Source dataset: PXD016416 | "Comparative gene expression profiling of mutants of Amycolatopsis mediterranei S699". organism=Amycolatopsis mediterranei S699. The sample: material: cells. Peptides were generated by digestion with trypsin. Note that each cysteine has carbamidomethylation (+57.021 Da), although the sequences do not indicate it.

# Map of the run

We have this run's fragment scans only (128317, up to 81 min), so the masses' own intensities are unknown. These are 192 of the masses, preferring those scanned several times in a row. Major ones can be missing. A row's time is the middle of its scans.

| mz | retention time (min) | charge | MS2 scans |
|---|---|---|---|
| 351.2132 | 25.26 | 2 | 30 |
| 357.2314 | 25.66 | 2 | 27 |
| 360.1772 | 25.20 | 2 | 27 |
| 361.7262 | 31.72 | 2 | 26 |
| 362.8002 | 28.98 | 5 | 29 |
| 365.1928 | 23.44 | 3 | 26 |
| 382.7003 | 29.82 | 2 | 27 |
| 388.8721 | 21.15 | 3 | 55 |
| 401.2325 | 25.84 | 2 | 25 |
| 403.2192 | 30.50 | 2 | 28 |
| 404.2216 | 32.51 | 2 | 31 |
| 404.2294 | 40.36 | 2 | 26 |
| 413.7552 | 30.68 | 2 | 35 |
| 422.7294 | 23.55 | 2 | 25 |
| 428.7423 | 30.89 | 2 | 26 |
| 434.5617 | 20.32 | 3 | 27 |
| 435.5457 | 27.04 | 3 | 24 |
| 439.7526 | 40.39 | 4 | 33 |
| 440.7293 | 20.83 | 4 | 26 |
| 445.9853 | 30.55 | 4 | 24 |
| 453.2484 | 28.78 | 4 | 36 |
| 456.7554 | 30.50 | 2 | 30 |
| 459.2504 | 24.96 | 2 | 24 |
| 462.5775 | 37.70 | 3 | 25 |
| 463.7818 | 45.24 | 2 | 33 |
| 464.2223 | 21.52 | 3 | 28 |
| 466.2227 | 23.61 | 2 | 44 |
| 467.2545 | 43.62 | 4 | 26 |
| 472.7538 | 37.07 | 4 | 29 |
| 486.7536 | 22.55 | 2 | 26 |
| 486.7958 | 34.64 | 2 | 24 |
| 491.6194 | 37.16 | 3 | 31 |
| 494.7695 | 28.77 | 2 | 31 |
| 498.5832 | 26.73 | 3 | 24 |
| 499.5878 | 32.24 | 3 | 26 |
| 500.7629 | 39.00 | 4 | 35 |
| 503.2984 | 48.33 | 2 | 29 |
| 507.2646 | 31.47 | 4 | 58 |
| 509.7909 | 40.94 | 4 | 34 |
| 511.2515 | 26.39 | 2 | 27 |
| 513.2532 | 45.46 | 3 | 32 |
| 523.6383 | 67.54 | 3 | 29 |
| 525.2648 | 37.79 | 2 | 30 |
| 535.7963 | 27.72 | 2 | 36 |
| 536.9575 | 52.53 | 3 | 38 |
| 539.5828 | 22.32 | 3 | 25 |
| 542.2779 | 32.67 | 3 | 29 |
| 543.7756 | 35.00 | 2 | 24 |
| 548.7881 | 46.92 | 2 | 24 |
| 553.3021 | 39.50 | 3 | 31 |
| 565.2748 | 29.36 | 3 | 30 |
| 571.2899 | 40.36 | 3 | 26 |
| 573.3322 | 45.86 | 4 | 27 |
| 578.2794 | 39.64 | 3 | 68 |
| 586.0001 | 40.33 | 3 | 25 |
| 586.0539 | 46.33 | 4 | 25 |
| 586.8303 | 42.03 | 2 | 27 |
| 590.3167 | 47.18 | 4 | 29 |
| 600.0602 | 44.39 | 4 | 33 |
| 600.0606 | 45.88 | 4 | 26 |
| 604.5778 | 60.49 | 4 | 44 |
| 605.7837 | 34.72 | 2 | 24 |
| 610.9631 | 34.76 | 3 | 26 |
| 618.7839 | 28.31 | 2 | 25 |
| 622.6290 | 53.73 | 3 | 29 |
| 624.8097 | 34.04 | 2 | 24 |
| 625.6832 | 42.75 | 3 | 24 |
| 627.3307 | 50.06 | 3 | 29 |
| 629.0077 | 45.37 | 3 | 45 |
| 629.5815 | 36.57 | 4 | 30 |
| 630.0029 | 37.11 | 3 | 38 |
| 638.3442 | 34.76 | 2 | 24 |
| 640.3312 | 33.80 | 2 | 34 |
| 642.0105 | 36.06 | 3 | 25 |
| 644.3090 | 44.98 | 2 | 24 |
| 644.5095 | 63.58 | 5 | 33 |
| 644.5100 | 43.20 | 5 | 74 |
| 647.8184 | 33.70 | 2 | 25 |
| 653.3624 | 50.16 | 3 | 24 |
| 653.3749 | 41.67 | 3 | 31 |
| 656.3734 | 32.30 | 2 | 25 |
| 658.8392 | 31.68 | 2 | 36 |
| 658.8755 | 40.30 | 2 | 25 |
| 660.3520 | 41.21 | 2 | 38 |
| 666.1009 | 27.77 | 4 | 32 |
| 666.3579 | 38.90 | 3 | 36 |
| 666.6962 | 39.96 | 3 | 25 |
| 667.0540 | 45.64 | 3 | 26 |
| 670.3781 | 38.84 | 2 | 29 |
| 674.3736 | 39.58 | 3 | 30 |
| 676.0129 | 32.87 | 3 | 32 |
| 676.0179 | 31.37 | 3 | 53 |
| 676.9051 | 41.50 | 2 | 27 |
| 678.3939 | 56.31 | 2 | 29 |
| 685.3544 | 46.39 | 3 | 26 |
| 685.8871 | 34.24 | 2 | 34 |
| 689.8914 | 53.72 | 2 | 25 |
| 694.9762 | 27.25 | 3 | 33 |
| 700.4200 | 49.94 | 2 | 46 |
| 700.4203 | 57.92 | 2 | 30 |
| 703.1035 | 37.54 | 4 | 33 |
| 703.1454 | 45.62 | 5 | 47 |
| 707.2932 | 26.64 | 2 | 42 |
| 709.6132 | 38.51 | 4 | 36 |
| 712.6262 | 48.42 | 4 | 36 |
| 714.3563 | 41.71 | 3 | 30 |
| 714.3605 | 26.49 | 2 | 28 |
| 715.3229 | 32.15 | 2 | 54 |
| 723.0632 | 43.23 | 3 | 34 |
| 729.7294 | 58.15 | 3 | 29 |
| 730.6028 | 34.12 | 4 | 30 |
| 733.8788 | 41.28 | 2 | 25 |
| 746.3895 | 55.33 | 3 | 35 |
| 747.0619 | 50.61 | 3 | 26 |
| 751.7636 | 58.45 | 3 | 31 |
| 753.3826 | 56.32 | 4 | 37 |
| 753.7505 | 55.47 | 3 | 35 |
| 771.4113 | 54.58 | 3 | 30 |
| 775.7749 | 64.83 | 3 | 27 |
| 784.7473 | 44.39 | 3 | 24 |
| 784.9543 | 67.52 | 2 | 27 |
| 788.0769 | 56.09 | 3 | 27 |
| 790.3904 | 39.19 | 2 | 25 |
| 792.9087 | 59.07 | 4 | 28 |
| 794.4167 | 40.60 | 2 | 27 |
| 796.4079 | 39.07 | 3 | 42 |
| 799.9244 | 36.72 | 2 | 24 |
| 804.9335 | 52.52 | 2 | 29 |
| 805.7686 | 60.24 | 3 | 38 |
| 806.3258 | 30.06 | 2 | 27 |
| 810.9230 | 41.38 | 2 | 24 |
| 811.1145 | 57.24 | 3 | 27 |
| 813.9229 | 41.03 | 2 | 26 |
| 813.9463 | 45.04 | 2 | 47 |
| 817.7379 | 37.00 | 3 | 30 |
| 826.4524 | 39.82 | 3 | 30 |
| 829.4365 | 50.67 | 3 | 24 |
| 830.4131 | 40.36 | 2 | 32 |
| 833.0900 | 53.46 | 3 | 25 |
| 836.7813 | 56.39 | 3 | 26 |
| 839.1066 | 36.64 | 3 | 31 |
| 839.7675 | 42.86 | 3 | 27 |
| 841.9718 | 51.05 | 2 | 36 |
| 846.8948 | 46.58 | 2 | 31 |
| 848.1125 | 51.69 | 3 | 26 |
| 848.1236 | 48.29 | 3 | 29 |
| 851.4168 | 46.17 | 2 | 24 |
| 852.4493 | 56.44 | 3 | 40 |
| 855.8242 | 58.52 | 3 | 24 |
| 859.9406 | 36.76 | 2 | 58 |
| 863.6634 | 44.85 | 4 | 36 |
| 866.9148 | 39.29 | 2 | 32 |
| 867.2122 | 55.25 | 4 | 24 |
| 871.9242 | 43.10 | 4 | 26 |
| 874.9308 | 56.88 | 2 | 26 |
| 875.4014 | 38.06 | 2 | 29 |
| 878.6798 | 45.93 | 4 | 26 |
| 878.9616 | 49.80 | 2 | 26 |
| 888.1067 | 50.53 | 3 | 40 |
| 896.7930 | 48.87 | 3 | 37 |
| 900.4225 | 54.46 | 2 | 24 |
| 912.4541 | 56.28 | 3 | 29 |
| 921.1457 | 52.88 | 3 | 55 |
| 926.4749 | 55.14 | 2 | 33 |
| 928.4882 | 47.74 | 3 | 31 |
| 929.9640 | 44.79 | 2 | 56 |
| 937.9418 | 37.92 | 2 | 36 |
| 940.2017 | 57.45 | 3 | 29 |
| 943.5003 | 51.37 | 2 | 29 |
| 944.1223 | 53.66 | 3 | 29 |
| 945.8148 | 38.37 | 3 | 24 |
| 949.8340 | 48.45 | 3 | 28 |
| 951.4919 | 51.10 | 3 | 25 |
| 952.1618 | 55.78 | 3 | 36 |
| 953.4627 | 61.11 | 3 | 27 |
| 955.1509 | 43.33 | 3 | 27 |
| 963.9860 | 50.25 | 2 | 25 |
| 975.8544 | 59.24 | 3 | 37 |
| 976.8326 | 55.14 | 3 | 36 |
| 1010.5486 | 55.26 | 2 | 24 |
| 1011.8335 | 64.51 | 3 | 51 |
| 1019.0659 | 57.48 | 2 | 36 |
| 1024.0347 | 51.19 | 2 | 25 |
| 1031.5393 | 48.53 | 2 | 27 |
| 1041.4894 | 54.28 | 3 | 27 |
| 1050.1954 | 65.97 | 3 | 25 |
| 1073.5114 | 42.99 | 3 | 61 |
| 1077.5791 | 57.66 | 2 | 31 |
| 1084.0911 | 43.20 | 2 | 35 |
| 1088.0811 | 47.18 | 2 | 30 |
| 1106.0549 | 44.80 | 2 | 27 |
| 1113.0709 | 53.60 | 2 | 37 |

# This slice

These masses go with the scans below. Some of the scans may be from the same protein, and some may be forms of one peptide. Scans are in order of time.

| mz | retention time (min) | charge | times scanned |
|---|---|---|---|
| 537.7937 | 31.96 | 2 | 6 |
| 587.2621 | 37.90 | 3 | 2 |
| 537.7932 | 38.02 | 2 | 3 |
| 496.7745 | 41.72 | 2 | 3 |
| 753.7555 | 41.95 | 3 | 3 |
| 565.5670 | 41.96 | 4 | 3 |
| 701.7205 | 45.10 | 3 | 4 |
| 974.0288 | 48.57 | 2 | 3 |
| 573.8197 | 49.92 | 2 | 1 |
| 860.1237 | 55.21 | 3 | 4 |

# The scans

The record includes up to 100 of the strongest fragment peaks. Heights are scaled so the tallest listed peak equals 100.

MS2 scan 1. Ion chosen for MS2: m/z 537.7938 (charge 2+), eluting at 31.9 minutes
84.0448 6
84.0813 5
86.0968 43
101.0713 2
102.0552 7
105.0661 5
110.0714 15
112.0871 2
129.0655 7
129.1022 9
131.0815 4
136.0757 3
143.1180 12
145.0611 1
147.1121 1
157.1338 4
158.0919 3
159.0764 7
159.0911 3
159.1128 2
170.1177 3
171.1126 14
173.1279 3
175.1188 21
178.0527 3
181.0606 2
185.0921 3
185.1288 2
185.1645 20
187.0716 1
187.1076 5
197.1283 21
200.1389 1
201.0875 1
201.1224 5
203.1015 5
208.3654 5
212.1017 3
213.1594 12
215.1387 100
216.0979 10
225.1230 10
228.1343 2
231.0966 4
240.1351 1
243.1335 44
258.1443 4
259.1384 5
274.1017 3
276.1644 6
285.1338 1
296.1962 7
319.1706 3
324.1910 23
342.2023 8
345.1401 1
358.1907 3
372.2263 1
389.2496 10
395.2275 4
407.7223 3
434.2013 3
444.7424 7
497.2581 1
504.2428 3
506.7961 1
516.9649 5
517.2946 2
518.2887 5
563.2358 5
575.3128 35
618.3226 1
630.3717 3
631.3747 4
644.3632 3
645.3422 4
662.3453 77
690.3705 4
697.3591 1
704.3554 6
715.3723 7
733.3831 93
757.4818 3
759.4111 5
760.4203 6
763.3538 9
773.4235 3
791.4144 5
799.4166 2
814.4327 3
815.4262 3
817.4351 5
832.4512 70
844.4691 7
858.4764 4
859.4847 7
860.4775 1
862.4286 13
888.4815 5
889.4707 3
Proposed sequence: EIVASGELTR - 99%
Labelled peaks:
84.0448,Imm-E-H2O
86.0968,Imm-L/I
102.0552,a1
112.0871,Imm-R-NH3
131.0815,int AS-CO
143.1180,int VA-CO
145.0611,int SG
158.0919,y1-NH3
159.0764,int AS
171.1126,int VA
175.1188,y1
187.0716,int GE
215.1387,a2
216.0979,int ASG
225.1230,b2-H2O
240.1351,int VAS-H2O
243.1335,b2
258.1443,int VAS
259.1384,y2-NH3
274.1017,int SGE
276.1644,y2
324.1910,b3-H2O
342.2023,b3
345.1401,int ASGE
358.1907,y7-H2O^2
372.2263,y3-NH3
389.2496,y3
395.2275,b4-H2O
407.7223,y8-H2O^2
518.2887,y4
575.3128,y5
662.3453,y6
715.3723,y7-H2O
733.3831,y7
799.4166,b8
814.4327,y8-H2O
815.4262,y8-NH3
832.4512,y8
Probably mixed in: LVVTVEDSGR (2+), giving b2 213.1594, y3 319.1706, y4 434.2013, y7 763.3538, y8 862.4286

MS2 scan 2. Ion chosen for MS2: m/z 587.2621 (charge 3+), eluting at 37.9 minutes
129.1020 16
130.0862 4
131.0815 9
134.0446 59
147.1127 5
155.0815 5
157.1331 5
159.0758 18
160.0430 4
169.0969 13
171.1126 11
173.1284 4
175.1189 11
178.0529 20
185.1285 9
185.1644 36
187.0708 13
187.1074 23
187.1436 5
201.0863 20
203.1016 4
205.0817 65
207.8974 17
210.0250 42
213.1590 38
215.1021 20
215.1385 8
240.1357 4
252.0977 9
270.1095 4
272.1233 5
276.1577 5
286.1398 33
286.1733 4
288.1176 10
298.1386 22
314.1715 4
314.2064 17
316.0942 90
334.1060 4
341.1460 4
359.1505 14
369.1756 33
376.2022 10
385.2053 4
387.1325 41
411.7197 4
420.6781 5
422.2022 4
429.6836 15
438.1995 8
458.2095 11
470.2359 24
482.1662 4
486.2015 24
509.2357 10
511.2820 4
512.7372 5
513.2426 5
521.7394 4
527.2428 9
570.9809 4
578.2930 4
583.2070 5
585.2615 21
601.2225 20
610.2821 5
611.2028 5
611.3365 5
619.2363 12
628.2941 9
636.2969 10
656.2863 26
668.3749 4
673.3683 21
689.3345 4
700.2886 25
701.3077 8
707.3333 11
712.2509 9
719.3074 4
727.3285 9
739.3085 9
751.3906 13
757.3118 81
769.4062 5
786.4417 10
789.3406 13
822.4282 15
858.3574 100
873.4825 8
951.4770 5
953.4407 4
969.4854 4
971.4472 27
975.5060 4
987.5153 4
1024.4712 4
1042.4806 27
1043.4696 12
Proposed sequence: EGM[+15.9949]AVDVALTGDDGHEK - 90%
Labelled peaks:
129.1020,y1-H2O
130.0862,y1-NH3
147.1127,y1
159.0758,a2
187.0708,b2
270.1095,b3-CH4SO
276.1577,y2
286.1398,int AVD
286.1733,int ALT
314.1715,int VDV
316.0942,b3-H2O
334.1060,b3
341.1460,b4-CH4SO
385.2053,int AVDV
387.1325,b4-H2O
420.6781,y8-H2O^2
429.6836,y8^2
470.2359,y4
486.2015,b5-H2O
512.7372,y10-H2O^2
513.2426,y10-H2O^2 isotope
521.7394,y10^2
585.2615,y5
601.2225,b6-H2O
619.2363,b6
700.2886,y6
739.3085,y7-H2O
757.3118,y7
789.3406,b8
858.3574,y8
953.4407,y9-H2O
971.4472,y9
1024.4712,y10-H2O
1042.4806,y10

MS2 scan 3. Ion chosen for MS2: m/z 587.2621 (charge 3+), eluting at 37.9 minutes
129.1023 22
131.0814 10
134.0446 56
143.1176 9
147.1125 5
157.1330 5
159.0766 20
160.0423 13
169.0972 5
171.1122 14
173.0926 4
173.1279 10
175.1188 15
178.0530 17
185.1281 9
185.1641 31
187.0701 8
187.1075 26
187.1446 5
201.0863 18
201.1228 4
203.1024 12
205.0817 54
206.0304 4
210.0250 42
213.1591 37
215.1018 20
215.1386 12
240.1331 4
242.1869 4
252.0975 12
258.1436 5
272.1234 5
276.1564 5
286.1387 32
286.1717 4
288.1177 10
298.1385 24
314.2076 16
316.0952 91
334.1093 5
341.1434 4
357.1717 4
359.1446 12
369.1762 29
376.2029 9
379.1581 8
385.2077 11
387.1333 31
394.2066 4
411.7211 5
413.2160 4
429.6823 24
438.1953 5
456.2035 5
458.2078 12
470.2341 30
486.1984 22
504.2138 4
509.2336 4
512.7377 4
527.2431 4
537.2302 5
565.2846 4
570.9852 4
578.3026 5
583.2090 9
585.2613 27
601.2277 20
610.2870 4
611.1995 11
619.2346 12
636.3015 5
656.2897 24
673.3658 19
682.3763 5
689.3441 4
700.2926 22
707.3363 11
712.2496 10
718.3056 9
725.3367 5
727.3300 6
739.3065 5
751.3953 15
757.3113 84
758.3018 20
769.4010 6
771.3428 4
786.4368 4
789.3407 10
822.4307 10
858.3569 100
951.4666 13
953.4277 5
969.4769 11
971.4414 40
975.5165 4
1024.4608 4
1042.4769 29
The same precursor as scan 2 and at about the same time. The peaks in common include scan 2's y4, y5, y6, y7, y8, y8^2, y9 and y10.
Proposed sequence: EGM[+15.9949]AVDVALTGDDGHEK - 90%
Labelled peaks:
129.1023,y1-H2O
143.1176,int AV-CO
147.1125,y1
157.1330,int AL-CO
159.0766,a2
171.1122,int AV
185.1281,int AL
187.0701,b2
187.1075,int VD-CO
187.1446,int LT-CO
215.1018,int VD
215.1386,int LT
258.1436,y2-H2O
276.1564,y2
286.1387,int AVD
316.0952,b3-H2O
334.1093,b3
341.1434,b4-CH4SO
379.1581,y7^2
385.2077,int AVDV
387.1333,b4-H2O
413.2160,y3
429.6823,y8^2
470.2341,y4
486.1984,b5-H2O
504.2138,b5
512.7377,y10-H2O^2
585.2613,y5
601.2277,b6-H2O
619.2346,b6
700.2926,y6
718.3056,b7
739.3065,y7-H2O
757.3113,y7
789.3407,b8
858.3569,y8
953.4277,y9-H2O
971.4414,y9
1024.4608,y10-H2O
1042.4769,y10

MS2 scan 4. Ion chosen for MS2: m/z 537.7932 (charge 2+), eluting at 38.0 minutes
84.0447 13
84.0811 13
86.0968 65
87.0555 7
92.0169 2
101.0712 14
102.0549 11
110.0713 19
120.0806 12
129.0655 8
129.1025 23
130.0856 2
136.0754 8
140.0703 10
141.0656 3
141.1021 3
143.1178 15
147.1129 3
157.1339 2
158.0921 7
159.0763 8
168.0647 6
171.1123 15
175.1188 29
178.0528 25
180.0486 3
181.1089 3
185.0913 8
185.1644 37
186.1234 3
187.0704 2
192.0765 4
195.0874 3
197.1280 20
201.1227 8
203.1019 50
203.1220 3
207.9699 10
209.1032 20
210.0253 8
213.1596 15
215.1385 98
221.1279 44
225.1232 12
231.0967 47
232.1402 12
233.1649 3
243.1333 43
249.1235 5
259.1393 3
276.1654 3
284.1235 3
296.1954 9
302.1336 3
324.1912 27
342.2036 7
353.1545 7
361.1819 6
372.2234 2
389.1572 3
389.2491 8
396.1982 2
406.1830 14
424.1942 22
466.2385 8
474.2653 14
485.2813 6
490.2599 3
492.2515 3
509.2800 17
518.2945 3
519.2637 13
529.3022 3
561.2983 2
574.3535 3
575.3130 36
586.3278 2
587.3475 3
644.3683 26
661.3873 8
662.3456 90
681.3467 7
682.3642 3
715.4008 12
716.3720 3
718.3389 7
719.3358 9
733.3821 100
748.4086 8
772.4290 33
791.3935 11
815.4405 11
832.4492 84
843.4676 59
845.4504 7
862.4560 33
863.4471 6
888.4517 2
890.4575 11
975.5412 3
The same precursor as scan 1, but 6 min later. The peaks in common include scan 1's y1, y2, y3, y4, y5, y6, y7 and y8.
Proposed sequence: EIVASGELTR - 99%
Labelled peaks:
84.0447,Imm-E-H2O
86.0968,Imm-L/I
102.0549,a1
141.0656,int AS-H2O
143.1178,int VA-CO
158.0921,y1-NH3
159.0763,int AS
171.1123,int VA
175.1188,y1
185.1644,int IV-CO
187.0704,int GE
213.1596,int IV
215.1385,a2
225.1232,b2-H2O
243.1333,b2
259.1393,y2-NH3
276.1654,y2
324.1912,b3-H2O
342.2036,b3
372.2234,y3-NH3
389.2491,y3
518.2945,y4
575.3130,y5
662.3456,y6
733.3821,y7
832.4492,y8
Probably mixed in: TEAGAGLIEGR (2+), giving b2 231.0967, y2 232.1402, b3 302.1336, y3 361.1819, y4 474.2653, y5 587.3475, y6 644.3683, y8 772.4290, y9 843.4676

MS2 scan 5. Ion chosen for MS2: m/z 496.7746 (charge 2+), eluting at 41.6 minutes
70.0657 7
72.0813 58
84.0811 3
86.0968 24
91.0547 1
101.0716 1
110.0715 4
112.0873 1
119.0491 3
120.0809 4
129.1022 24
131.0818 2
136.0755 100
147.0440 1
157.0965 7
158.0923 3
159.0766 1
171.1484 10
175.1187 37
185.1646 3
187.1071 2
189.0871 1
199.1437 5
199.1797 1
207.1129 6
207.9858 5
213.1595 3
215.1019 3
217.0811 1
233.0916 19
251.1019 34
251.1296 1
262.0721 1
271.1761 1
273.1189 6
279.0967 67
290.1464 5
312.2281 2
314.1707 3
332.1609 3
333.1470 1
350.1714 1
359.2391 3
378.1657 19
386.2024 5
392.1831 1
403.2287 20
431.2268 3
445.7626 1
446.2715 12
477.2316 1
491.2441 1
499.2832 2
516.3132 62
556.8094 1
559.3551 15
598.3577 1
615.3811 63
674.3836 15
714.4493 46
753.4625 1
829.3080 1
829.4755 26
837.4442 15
Proposed sequence: YDVVLLDR - 99%
Labelled peaks:
72.0813,Imm-V
86.0968,Imm-L/I
112.0873,Imm-R-NH3
136.0755,Imm-Y
158.0923,y1-NH3
171.1484,int VV-CO
175.1187,y1
185.1646,int VL-CO
187.1071,int DV-CO
199.1437,int VV
213.1595,int VL
215.1019,int DV
251.1019,a2
273.1189,y2-NH3
279.0967,b2
290.1464,y2
312.2281,int VVL
314.1707,int DVV
350.1714,a3
378.1657,b3
386.2024,y3-NH3
403.2287,y3
477.2316,b4
499.2832,y4-NH3
516.3132,y4
598.3577,y5-NH3
615.3811,y5
714.4493,y6
829.4755,y7
Probably mixed in: GVYDLSALR (2+), giving b2 157.0965, y3 359.2391, y4 446.2715, y5 559.3551, y6 674.3836, y7 837.4442

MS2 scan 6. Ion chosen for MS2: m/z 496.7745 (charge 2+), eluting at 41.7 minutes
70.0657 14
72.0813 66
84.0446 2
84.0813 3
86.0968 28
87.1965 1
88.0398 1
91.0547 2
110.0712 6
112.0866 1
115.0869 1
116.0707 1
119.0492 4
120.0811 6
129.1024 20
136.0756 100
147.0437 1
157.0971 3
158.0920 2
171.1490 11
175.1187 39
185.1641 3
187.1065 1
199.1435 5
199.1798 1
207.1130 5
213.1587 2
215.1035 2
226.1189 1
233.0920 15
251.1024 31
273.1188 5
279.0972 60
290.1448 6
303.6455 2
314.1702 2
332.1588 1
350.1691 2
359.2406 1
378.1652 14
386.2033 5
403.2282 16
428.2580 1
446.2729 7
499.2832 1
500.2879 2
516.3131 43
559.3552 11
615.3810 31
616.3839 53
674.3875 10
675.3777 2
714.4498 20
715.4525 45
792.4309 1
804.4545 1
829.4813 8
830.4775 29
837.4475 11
The same precursor as scan 5 and at about the same time. Shared peaks include that scan's b3, y1, y2, y3, y4, y5, y6 and y7.
Proposed sequence: YDVVLLDR - 99%
Labelled peaks:
72.0813,Imm-V
86.0968,Imm-L/I
88.0398,Imm-D
112.0866,Imm-R-NH3
136.0756,Imm-Y
158.0920,y1-NH3
171.1490,int VV-CO
175.1187,y1
185.1641,int VL-CO
187.1065,int DV-CO
199.1435,int VV
213.1587,int VL
215.1035,int DV
251.1024,a2
273.1188,y2-NH3
279.0972,b2
290.1448,y2
314.1702,int DVV
350.1691,a3
378.1652,b3
386.2033,y3-NH3
403.2282,y3
499.2832,y4-NH3
516.3131,y4
615.3810,y5
714.4498,y6
829.4813,y7
Probably mixed in: GVYDLSALR (2+), giving b2 157.0971, y3 359.2406, y4 446.2729, y5 559.3552, y7 837.4475

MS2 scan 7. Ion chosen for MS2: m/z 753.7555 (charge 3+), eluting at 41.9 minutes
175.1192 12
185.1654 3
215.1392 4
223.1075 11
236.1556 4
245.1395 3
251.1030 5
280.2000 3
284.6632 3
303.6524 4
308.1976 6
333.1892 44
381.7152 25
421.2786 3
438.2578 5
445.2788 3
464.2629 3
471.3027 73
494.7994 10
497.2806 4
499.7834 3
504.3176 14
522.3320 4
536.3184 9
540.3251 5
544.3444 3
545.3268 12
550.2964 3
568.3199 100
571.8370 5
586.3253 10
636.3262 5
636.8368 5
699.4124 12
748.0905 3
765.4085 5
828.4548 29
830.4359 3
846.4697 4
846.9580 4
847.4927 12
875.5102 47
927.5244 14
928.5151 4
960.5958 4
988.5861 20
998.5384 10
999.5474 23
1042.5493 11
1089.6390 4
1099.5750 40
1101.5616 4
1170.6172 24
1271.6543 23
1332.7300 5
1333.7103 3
Proposed sequence: RATPAAPPLLTAGDVELDPAKR - 99%
Labelled peaks:
175.1192,y1
215.1392,int LT
236.1556,y4^2
284.6632,b6^2
308.1976,int PPL
333.1892,b7^2
381.7152,b8^2
421.2786,int PPLL
438.2578,b9^2
464.2629,y8^2
471.3027,y4
494.7994,b10^2
497.2806,b5
536.3184,b11-H2O^2
540.3251,a6
545.3268,b11^2
550.2964,y10^2
568.3199,b6
571.8370,b12-H2O^2
586.3253,y5
636.3262,y12^2
699.4124,y6
828.4548,y7
846.4697,y16^2
875.5102,b9
927.5244,y8
960.5958,a10
988.5861,b10
1042.5493,y9
1089.6390,b11
1099.5750,y10
1170.6172,y11
1271.6543,y12
1332.7300,b14

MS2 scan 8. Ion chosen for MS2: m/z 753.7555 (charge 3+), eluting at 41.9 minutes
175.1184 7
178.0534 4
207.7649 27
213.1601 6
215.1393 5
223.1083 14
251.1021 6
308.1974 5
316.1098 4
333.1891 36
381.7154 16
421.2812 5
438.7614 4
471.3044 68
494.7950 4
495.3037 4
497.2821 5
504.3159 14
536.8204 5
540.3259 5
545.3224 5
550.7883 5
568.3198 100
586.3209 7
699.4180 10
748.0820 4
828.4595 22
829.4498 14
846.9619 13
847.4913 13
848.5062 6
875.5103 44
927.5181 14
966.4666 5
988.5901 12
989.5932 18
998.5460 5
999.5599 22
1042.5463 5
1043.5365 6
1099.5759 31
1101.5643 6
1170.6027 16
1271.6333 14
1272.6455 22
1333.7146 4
The same precursor as scan 7 and at about the same time. Shared peaks include scan 7's y4, y5, y6, y7, y8, y9, y10 and y11.
Proposed sequence: RATPAAPPLLTAGDVELDPAKR - 99%
Labelled peaks:
175.1184,y1
215.1393,int LT
308.1974,int PPL
333.1891,b7^2
381.7154,b8^2
421.2812,int PPLL
471.3044,y4
494.7950,b10^2
497.2821,b5
536.8204,b11-NH3^2
540.3259,a6
545.3224,b11^2
568.3198,b6
586.3209,y5
699.4180,y6
748.0820,precursor-NH3^3
828.4595,y7
875.5103,b9
927.5181,y8
988.5901,b10
1042.5463,y9
1099.5759,y10
1170.6027,y11

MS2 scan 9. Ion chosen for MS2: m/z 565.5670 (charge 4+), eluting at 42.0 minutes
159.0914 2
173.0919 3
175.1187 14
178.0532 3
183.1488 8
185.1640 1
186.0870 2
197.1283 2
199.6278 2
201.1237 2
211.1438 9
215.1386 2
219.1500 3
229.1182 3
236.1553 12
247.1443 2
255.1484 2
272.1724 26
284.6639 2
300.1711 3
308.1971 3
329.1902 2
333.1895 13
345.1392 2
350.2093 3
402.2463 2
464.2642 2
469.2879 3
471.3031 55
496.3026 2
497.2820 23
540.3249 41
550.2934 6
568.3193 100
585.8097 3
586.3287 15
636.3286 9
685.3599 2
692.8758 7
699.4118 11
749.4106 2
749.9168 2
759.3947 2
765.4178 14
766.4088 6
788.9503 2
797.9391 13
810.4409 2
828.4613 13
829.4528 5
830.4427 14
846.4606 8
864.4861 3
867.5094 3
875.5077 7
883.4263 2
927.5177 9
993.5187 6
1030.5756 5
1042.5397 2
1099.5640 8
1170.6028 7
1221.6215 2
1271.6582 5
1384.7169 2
The same neutral mass as scan 7, at another charge and at about the same time. Recurring here: scan 7's y8^2, y9, y10, y10^2, y11, y12, y12^2 and y16^2.
Proposed sequence: RATPAAPPLLTAGDVELDPAKR - 99%
Labelled peaks:
173.0919,int AT
175.1187,y1
183.1488,int PL-CO
197.1283,int LT-H2O
201.1237,int VE-CO
211.1438,int PL
215.1386,int LT
229.1182,int VE
236.1553,y4^2
284.6639,b6^2
308.1971,int PPL
329.1902,b3
333.1895,b7^2
345.1392,int TAGD
350.2093,y6^2
464.2642,y8^2
469.2879,a5
471.3031,y4
497.2820,b5
540.3249,a6
550.2934,y10^2
568.3193,b6
585.8097,y11^2
586.3287,y5
636.3286,y12^2
692.8758,y13^2
699.4118,y6
749.4106,y14^2
749.9168,y14^2 isotope
788.9503,y15-H2O^2
797.9391,y15^2
810.4409,y7-H2O
828.4613,y7
846.4606,y16^2
875.5077,b9
927.5177,y8
1042.5397,y9
1099.5640,y10
1170.6028,y11
1271.6582,y12
1384.7169,y13

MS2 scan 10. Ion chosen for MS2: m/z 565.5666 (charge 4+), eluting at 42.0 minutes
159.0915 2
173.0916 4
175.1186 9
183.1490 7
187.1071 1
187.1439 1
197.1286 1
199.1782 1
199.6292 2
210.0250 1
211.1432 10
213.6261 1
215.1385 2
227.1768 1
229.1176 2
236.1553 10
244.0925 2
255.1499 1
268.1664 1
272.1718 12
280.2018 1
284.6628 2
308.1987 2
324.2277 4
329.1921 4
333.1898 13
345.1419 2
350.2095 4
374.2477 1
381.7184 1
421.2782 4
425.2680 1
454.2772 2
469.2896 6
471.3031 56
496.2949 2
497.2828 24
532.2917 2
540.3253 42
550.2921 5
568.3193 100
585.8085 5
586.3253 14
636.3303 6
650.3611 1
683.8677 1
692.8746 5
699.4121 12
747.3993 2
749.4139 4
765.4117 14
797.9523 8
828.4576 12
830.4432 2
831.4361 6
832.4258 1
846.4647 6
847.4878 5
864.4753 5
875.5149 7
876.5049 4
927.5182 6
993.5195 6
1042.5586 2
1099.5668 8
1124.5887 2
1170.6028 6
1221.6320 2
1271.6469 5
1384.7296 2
Same precursor as scan 9 and at about the same time. The peaks in common include scan 9's y11^2, y12, y12^2, y13, y13^2, y14^2, y15^2 and y16^2.
Proposed sequence: RATPAAPPLLTAGDVELDPAKR - 99%
Labelled peaks:
173.0916,int AT
175.1186,y1
183.1490,int PL-CO
187.1439,int LT-CO
197.1286,int LT-H2O
199.1782,int LL-CO
211.1432,int PL
213.6261,b4^2
215.1385,int LT
227.1768,int LL
229.1176,int VE
236.1553,y4^2
244.0925,int AGD
284.6628,b6^2
308.1987,int PPL
324.2277,int PLL
329.1921,b3
333.1898,b7^2
345.1419,int TAGD
350.2095,y6^2
374.2477,y3
381.7184,b8^2
421.2782,int PPLL
454.2772,y4-NH3
469.2896,a5
471.3031,y4
497.2828,b5
532.2917,y15^3
540.3253,a6
550.2921,y10^2
568.3193,b6
585.8085,y11^2
586.3253,y5
636.3303,y12^2
683.8677,y13-H2O^2
692.8746,y13^2
699.4121,y6
749.4139,y14^2
797.9523,y15^2
828.4576,y7
846.4647,y16^2
875.5149,b9
927.5182,y8
1042.5586,y9
1099.5668,y10
1170.6028,y11
1271.6469,y12
1384.7296,y13

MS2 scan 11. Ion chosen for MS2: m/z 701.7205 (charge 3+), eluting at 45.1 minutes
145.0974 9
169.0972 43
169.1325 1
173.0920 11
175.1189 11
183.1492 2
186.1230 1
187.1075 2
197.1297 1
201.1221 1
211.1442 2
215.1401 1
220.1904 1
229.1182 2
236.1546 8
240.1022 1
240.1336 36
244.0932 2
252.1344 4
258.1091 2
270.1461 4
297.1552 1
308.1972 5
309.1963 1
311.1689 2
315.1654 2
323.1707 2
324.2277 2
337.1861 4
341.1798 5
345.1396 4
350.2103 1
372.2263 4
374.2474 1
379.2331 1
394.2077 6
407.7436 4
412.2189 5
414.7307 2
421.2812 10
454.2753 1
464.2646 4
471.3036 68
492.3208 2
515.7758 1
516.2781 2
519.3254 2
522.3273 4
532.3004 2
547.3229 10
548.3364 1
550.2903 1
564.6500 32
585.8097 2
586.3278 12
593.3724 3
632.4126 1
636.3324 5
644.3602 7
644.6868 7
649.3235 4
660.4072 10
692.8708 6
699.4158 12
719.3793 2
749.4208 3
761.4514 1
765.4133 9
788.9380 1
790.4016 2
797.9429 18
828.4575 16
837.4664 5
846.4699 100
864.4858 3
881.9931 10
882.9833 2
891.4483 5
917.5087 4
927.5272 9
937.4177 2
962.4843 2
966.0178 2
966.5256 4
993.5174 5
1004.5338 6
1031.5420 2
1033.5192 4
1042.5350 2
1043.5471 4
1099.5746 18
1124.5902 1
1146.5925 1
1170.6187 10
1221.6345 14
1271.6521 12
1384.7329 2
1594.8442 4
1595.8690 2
Compared with scan 10, this peptide measures about 156.10 Da lighter. Recurring here: scan 10's y11^2, y12, y12^2, y13, y13^2, y14^2, y15^2 and y16^2. Shifted by that mass: that scan's b3 to 173.0920 (b2 here), b5 to 341.1798 (b4 here), b6 to 412.2189 (b5 here).
Proposed sequence: ATPAAPPLLTAGDVELDPAKR - 99%
Labelled peaks:
145.0974,a2
169.0972,int PA
173.0920,b2
175.1189,y1
183.1492,int PL-CO
197.1297,int LT-H2O
201.1221,int VE-CO
211.1442,int PL
215.1401,int LT
229.1182,int VE
236.1546,y4^2
240.1336,int PAA
244.0932,int AGD
252.1344,b3-H2O
270.1461,b3
308.1972,int PPL
323.1707,b4-H2O
324.2277,int PLL
337.1861,int PAAP
341.1798,b4
345.1396,int TAGD
350.2103,y6^2
374.2474,y3
379.2331,int APPL
394.2077,b5-H2O
412.2189,b5
414.7307,y7^2
421.2812,int PPLL
454.2753,y4-NH3
464.2646,y8^2
471.3036,y4
522.3273,int PPLLT
547.3229,int PAAPPL
550.2903,y10^2
585.8097,y11^2
586.3278,y5
636.3324,y12^2
644.3602,y19^3
692.8708,y13^2
699.4158,y6
749.4208,y14^2
788.9380,y15-H2O^2
797.9429,y15^2
828.4575,y7
837.4664,y16-H2O^2
846.4699,y16^2
881.9931,y17^2
917.5087,y18^2
927.5272,y8
966.0178,y19^2
966.5256,y19^2 isotope
1042.5350,y9
1099.5746,y10
1170.6187,y11
1271.6521,y12
1384.7329,y13

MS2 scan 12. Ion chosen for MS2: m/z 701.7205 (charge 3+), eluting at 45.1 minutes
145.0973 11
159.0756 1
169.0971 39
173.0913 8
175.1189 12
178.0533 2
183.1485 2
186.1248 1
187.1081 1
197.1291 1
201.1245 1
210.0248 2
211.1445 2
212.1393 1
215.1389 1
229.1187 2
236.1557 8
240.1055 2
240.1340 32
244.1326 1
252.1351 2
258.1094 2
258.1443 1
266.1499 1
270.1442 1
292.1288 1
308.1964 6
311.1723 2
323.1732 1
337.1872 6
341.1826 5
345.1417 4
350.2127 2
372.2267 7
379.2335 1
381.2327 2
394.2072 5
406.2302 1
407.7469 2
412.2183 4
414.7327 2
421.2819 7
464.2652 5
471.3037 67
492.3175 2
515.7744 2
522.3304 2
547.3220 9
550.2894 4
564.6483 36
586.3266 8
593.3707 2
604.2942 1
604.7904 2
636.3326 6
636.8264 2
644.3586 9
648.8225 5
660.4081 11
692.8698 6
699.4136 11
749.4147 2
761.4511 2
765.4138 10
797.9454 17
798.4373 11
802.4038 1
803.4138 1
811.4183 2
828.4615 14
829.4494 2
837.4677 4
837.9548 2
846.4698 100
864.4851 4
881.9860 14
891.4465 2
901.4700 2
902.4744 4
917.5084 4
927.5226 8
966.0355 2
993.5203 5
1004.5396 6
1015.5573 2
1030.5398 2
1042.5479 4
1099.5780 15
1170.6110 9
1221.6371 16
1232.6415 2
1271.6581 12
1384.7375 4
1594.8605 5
Same precursor as scan 11 and at about the same time. Recurring here: scan 11's y13^2, y14^2, y15^2, y16^2, y17^2, y18^2, y19^2 and y19^3.
Proposed sequence: ATPAAPPLLTAGDVELDPAKR - 99%
Labelled peaks:
145.0973,a2
169.0971,int PA
173.0913,b2
175.1189,y1
183.1485,int PL-CO
197.1291,int LT-H2O
201.1245,int VE-CO
211.1445,int PL
215.1389,int LT
229.1187,int VE
236.1557,y4^2
240.1340,int PAA
252.1351,b3-H2O
266.1499,int APP
270.1442,b3
308.1964,int PPL
323.1732,b4-H2O
337.1872,int PAAP
341.1826,b4
345.1417,int TAGD
350.2127,y6^2
379.2335,int APPL
394.2072,b5-H2O
412.2183,b5
414.7327,y7^2
421.2819,int PPLL
464.2652,y8^2
471.3037,y4
522.3304,int PPLLT
547.3220,int PAAPPL
550.2894,y10^2
586.3266,y5
636.3326,y12^2
644.3586,y19^3
692.8698,y13^2
699.4136,y6
749.4147,y14^2
797.9454,y15^2
811.4183,y7-NH3
828.4615,y7
837.4677,y16-H2O^2
837.9548,y16-NH3^2
846.4698,y16^2
881.9860,y17^2
917.5084,y18^2
927.5226,y8
966.0355,y19^2
1042.5479,y9
1099.5780,y10
1170.6110,y11
1271.6581,y12
1384.7375,y13
1594.8605,y15

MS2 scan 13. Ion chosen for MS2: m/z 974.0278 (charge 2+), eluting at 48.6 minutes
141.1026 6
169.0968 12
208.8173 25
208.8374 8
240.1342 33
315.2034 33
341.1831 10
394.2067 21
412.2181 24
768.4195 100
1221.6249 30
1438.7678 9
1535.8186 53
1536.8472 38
Against scan 11, the neutral mass is about 156.10 Da lighter. Recurring here: that scan's b4 and b5. Shifted by that mass, divided by the ion's charge: that scan's y4 to 315.2034 (y3 here), y16^2 to 768.4195 (y15^2 here).
Proposed sequence: ATPAAPPLLTAGDVELDPAK - 60%
Labelled peaks:
141.1026,int PA-CO
169.0968,int PA
240.1342,int PAA
315.2034,y3
341.1831,b4
394.2067,b5-H2O
412.2181,b5
768.4195,y15^2
1438.7678,y14
1535.8186,y15

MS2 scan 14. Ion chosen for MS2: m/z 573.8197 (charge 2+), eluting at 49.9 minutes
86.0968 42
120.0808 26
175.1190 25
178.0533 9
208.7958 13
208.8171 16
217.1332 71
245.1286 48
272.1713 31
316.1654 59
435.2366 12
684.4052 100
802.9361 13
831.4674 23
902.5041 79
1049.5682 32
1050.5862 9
Proposed sequence: PFAFPELVAR - 99%
Labelled peaks:
86.0968,Imm-L/I
120.0808,Imm-F
175.1190,y1
217.1332,a2
245.1286,b2
316.1654,b3
684.4052,y6
831.4674,y7
902.5041,y8
1049.5682,y9

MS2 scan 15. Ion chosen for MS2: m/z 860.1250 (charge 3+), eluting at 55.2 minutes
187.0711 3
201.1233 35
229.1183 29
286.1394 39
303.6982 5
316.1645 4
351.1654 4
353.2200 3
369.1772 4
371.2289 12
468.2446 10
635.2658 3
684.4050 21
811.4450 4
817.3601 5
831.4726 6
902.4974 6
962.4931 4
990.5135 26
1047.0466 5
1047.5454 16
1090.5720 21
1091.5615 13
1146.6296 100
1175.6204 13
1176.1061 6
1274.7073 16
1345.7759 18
Against scan 14, the neutral mass is about 1431.73 Da heavier. The peaks in common include scan 14's y6, y7 and y8.
Proposed sequence: VEGLSLGADDYLAKPFAFPELVAR - 99%
Labelled peaks:
187.0711,int EG
201.1233,a2
229.1183,b2
286.1394,b3
316.1645,int PFA
371.2289,int GLSL
468.2446,b5-H2O
684.4050,y6
811.4450,y14^2
831.4726,y7
902.4974,y8
990.5135,y18^2
1047.0466,y19^2
1090.5720,y20^2
1146.6296,y10
1175.6204,y22^2
1274.7073,y11
1345.7759,y12

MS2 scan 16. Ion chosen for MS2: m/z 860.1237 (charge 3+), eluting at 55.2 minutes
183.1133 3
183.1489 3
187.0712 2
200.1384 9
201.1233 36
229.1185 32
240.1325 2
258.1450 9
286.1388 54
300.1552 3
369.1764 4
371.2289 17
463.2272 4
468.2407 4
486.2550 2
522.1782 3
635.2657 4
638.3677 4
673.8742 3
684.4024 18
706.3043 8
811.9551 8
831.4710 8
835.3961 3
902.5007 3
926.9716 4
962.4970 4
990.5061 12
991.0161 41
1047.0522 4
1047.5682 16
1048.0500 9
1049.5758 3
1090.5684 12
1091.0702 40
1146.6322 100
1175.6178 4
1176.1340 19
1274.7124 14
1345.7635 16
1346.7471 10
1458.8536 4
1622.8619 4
The same precursor as scan 15 and at about the same time. Shared peaks include scan 15's y8, y10, y11, y12, y18^2, y19^2, y20^2 and y22^2.
Proposed sequence: VEGLSLGADDYLAKPFAFPELVAR - 99%
Labelled peaks:
187.0712,int EG
200.1384,int AK
201.1233,a2
229.1185,b2
258.1450,a3
286.1388,b3
300.1552,int EGL
371.2289,int GLSL
468.2407,b5-H2O
486.2550,b5
684.4024,y6
831.4710,y7
902.5007,y8
990.5061,y18^2
1047.0522,y19^2
1049.5758,y9
1090.5684,y20^2
1146.6322,y10
1175.6178,y22^2
1274.7124,y11
1345.7635,y12
1458.8536,y13

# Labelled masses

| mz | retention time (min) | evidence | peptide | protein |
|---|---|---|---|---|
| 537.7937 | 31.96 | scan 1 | EIVASGELTR | Two-component system response regulator (A0A9R0U812) |
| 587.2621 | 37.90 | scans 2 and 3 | EGM[+15.9949]AVDVALTGDDGHEK | Two-component system response regulator (A0A9R0U812) |
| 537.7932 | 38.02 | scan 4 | EIVASGELTR | Two-component system response regulator (A0A9R0U812) |
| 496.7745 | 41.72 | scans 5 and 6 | YDVVLLDR | Two-component system response regulator (A0A9R0U812) |
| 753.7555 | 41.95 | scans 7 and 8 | RATPAAPPLLTAGDVELDPAKR | Two-component system response regulator (A0A9R0U812) |
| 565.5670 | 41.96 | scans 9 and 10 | RATPAAPPLLTAGDVELDPAKR | Two-component system response regulator (A0A9R0U812) |
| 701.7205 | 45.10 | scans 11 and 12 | ATPAAPPLLTAGDVELDPAKR | Two-component system response regulator (A0A9R0U812) |
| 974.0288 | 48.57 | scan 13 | ATPAAPPLLTAGDVELDPAK (uncertain) | Two-component system response regulator (A0A9R0U812), if the peptide is right |
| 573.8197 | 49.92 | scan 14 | PFAFPELVAR | Two-component system response regulator (A0A9R0U812) |
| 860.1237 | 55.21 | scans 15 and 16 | VEGLSLGADDYLAKPFAFPELVAR | Two-component system response regulator (A0A9R0U812) |

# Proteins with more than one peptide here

- Scans 1, 2, 3, 4, 5, 6, 7, 8, 9, 10, 11, 12, 14, 15 and 16: 7 peptides of Two-component system response regulator (RAM_13340, A0A9R0U812). These scans cover residues 20-36, 42-49, 62-71, 85-108 and 115-136 of its 222 residues. Scan 13 may belong here too.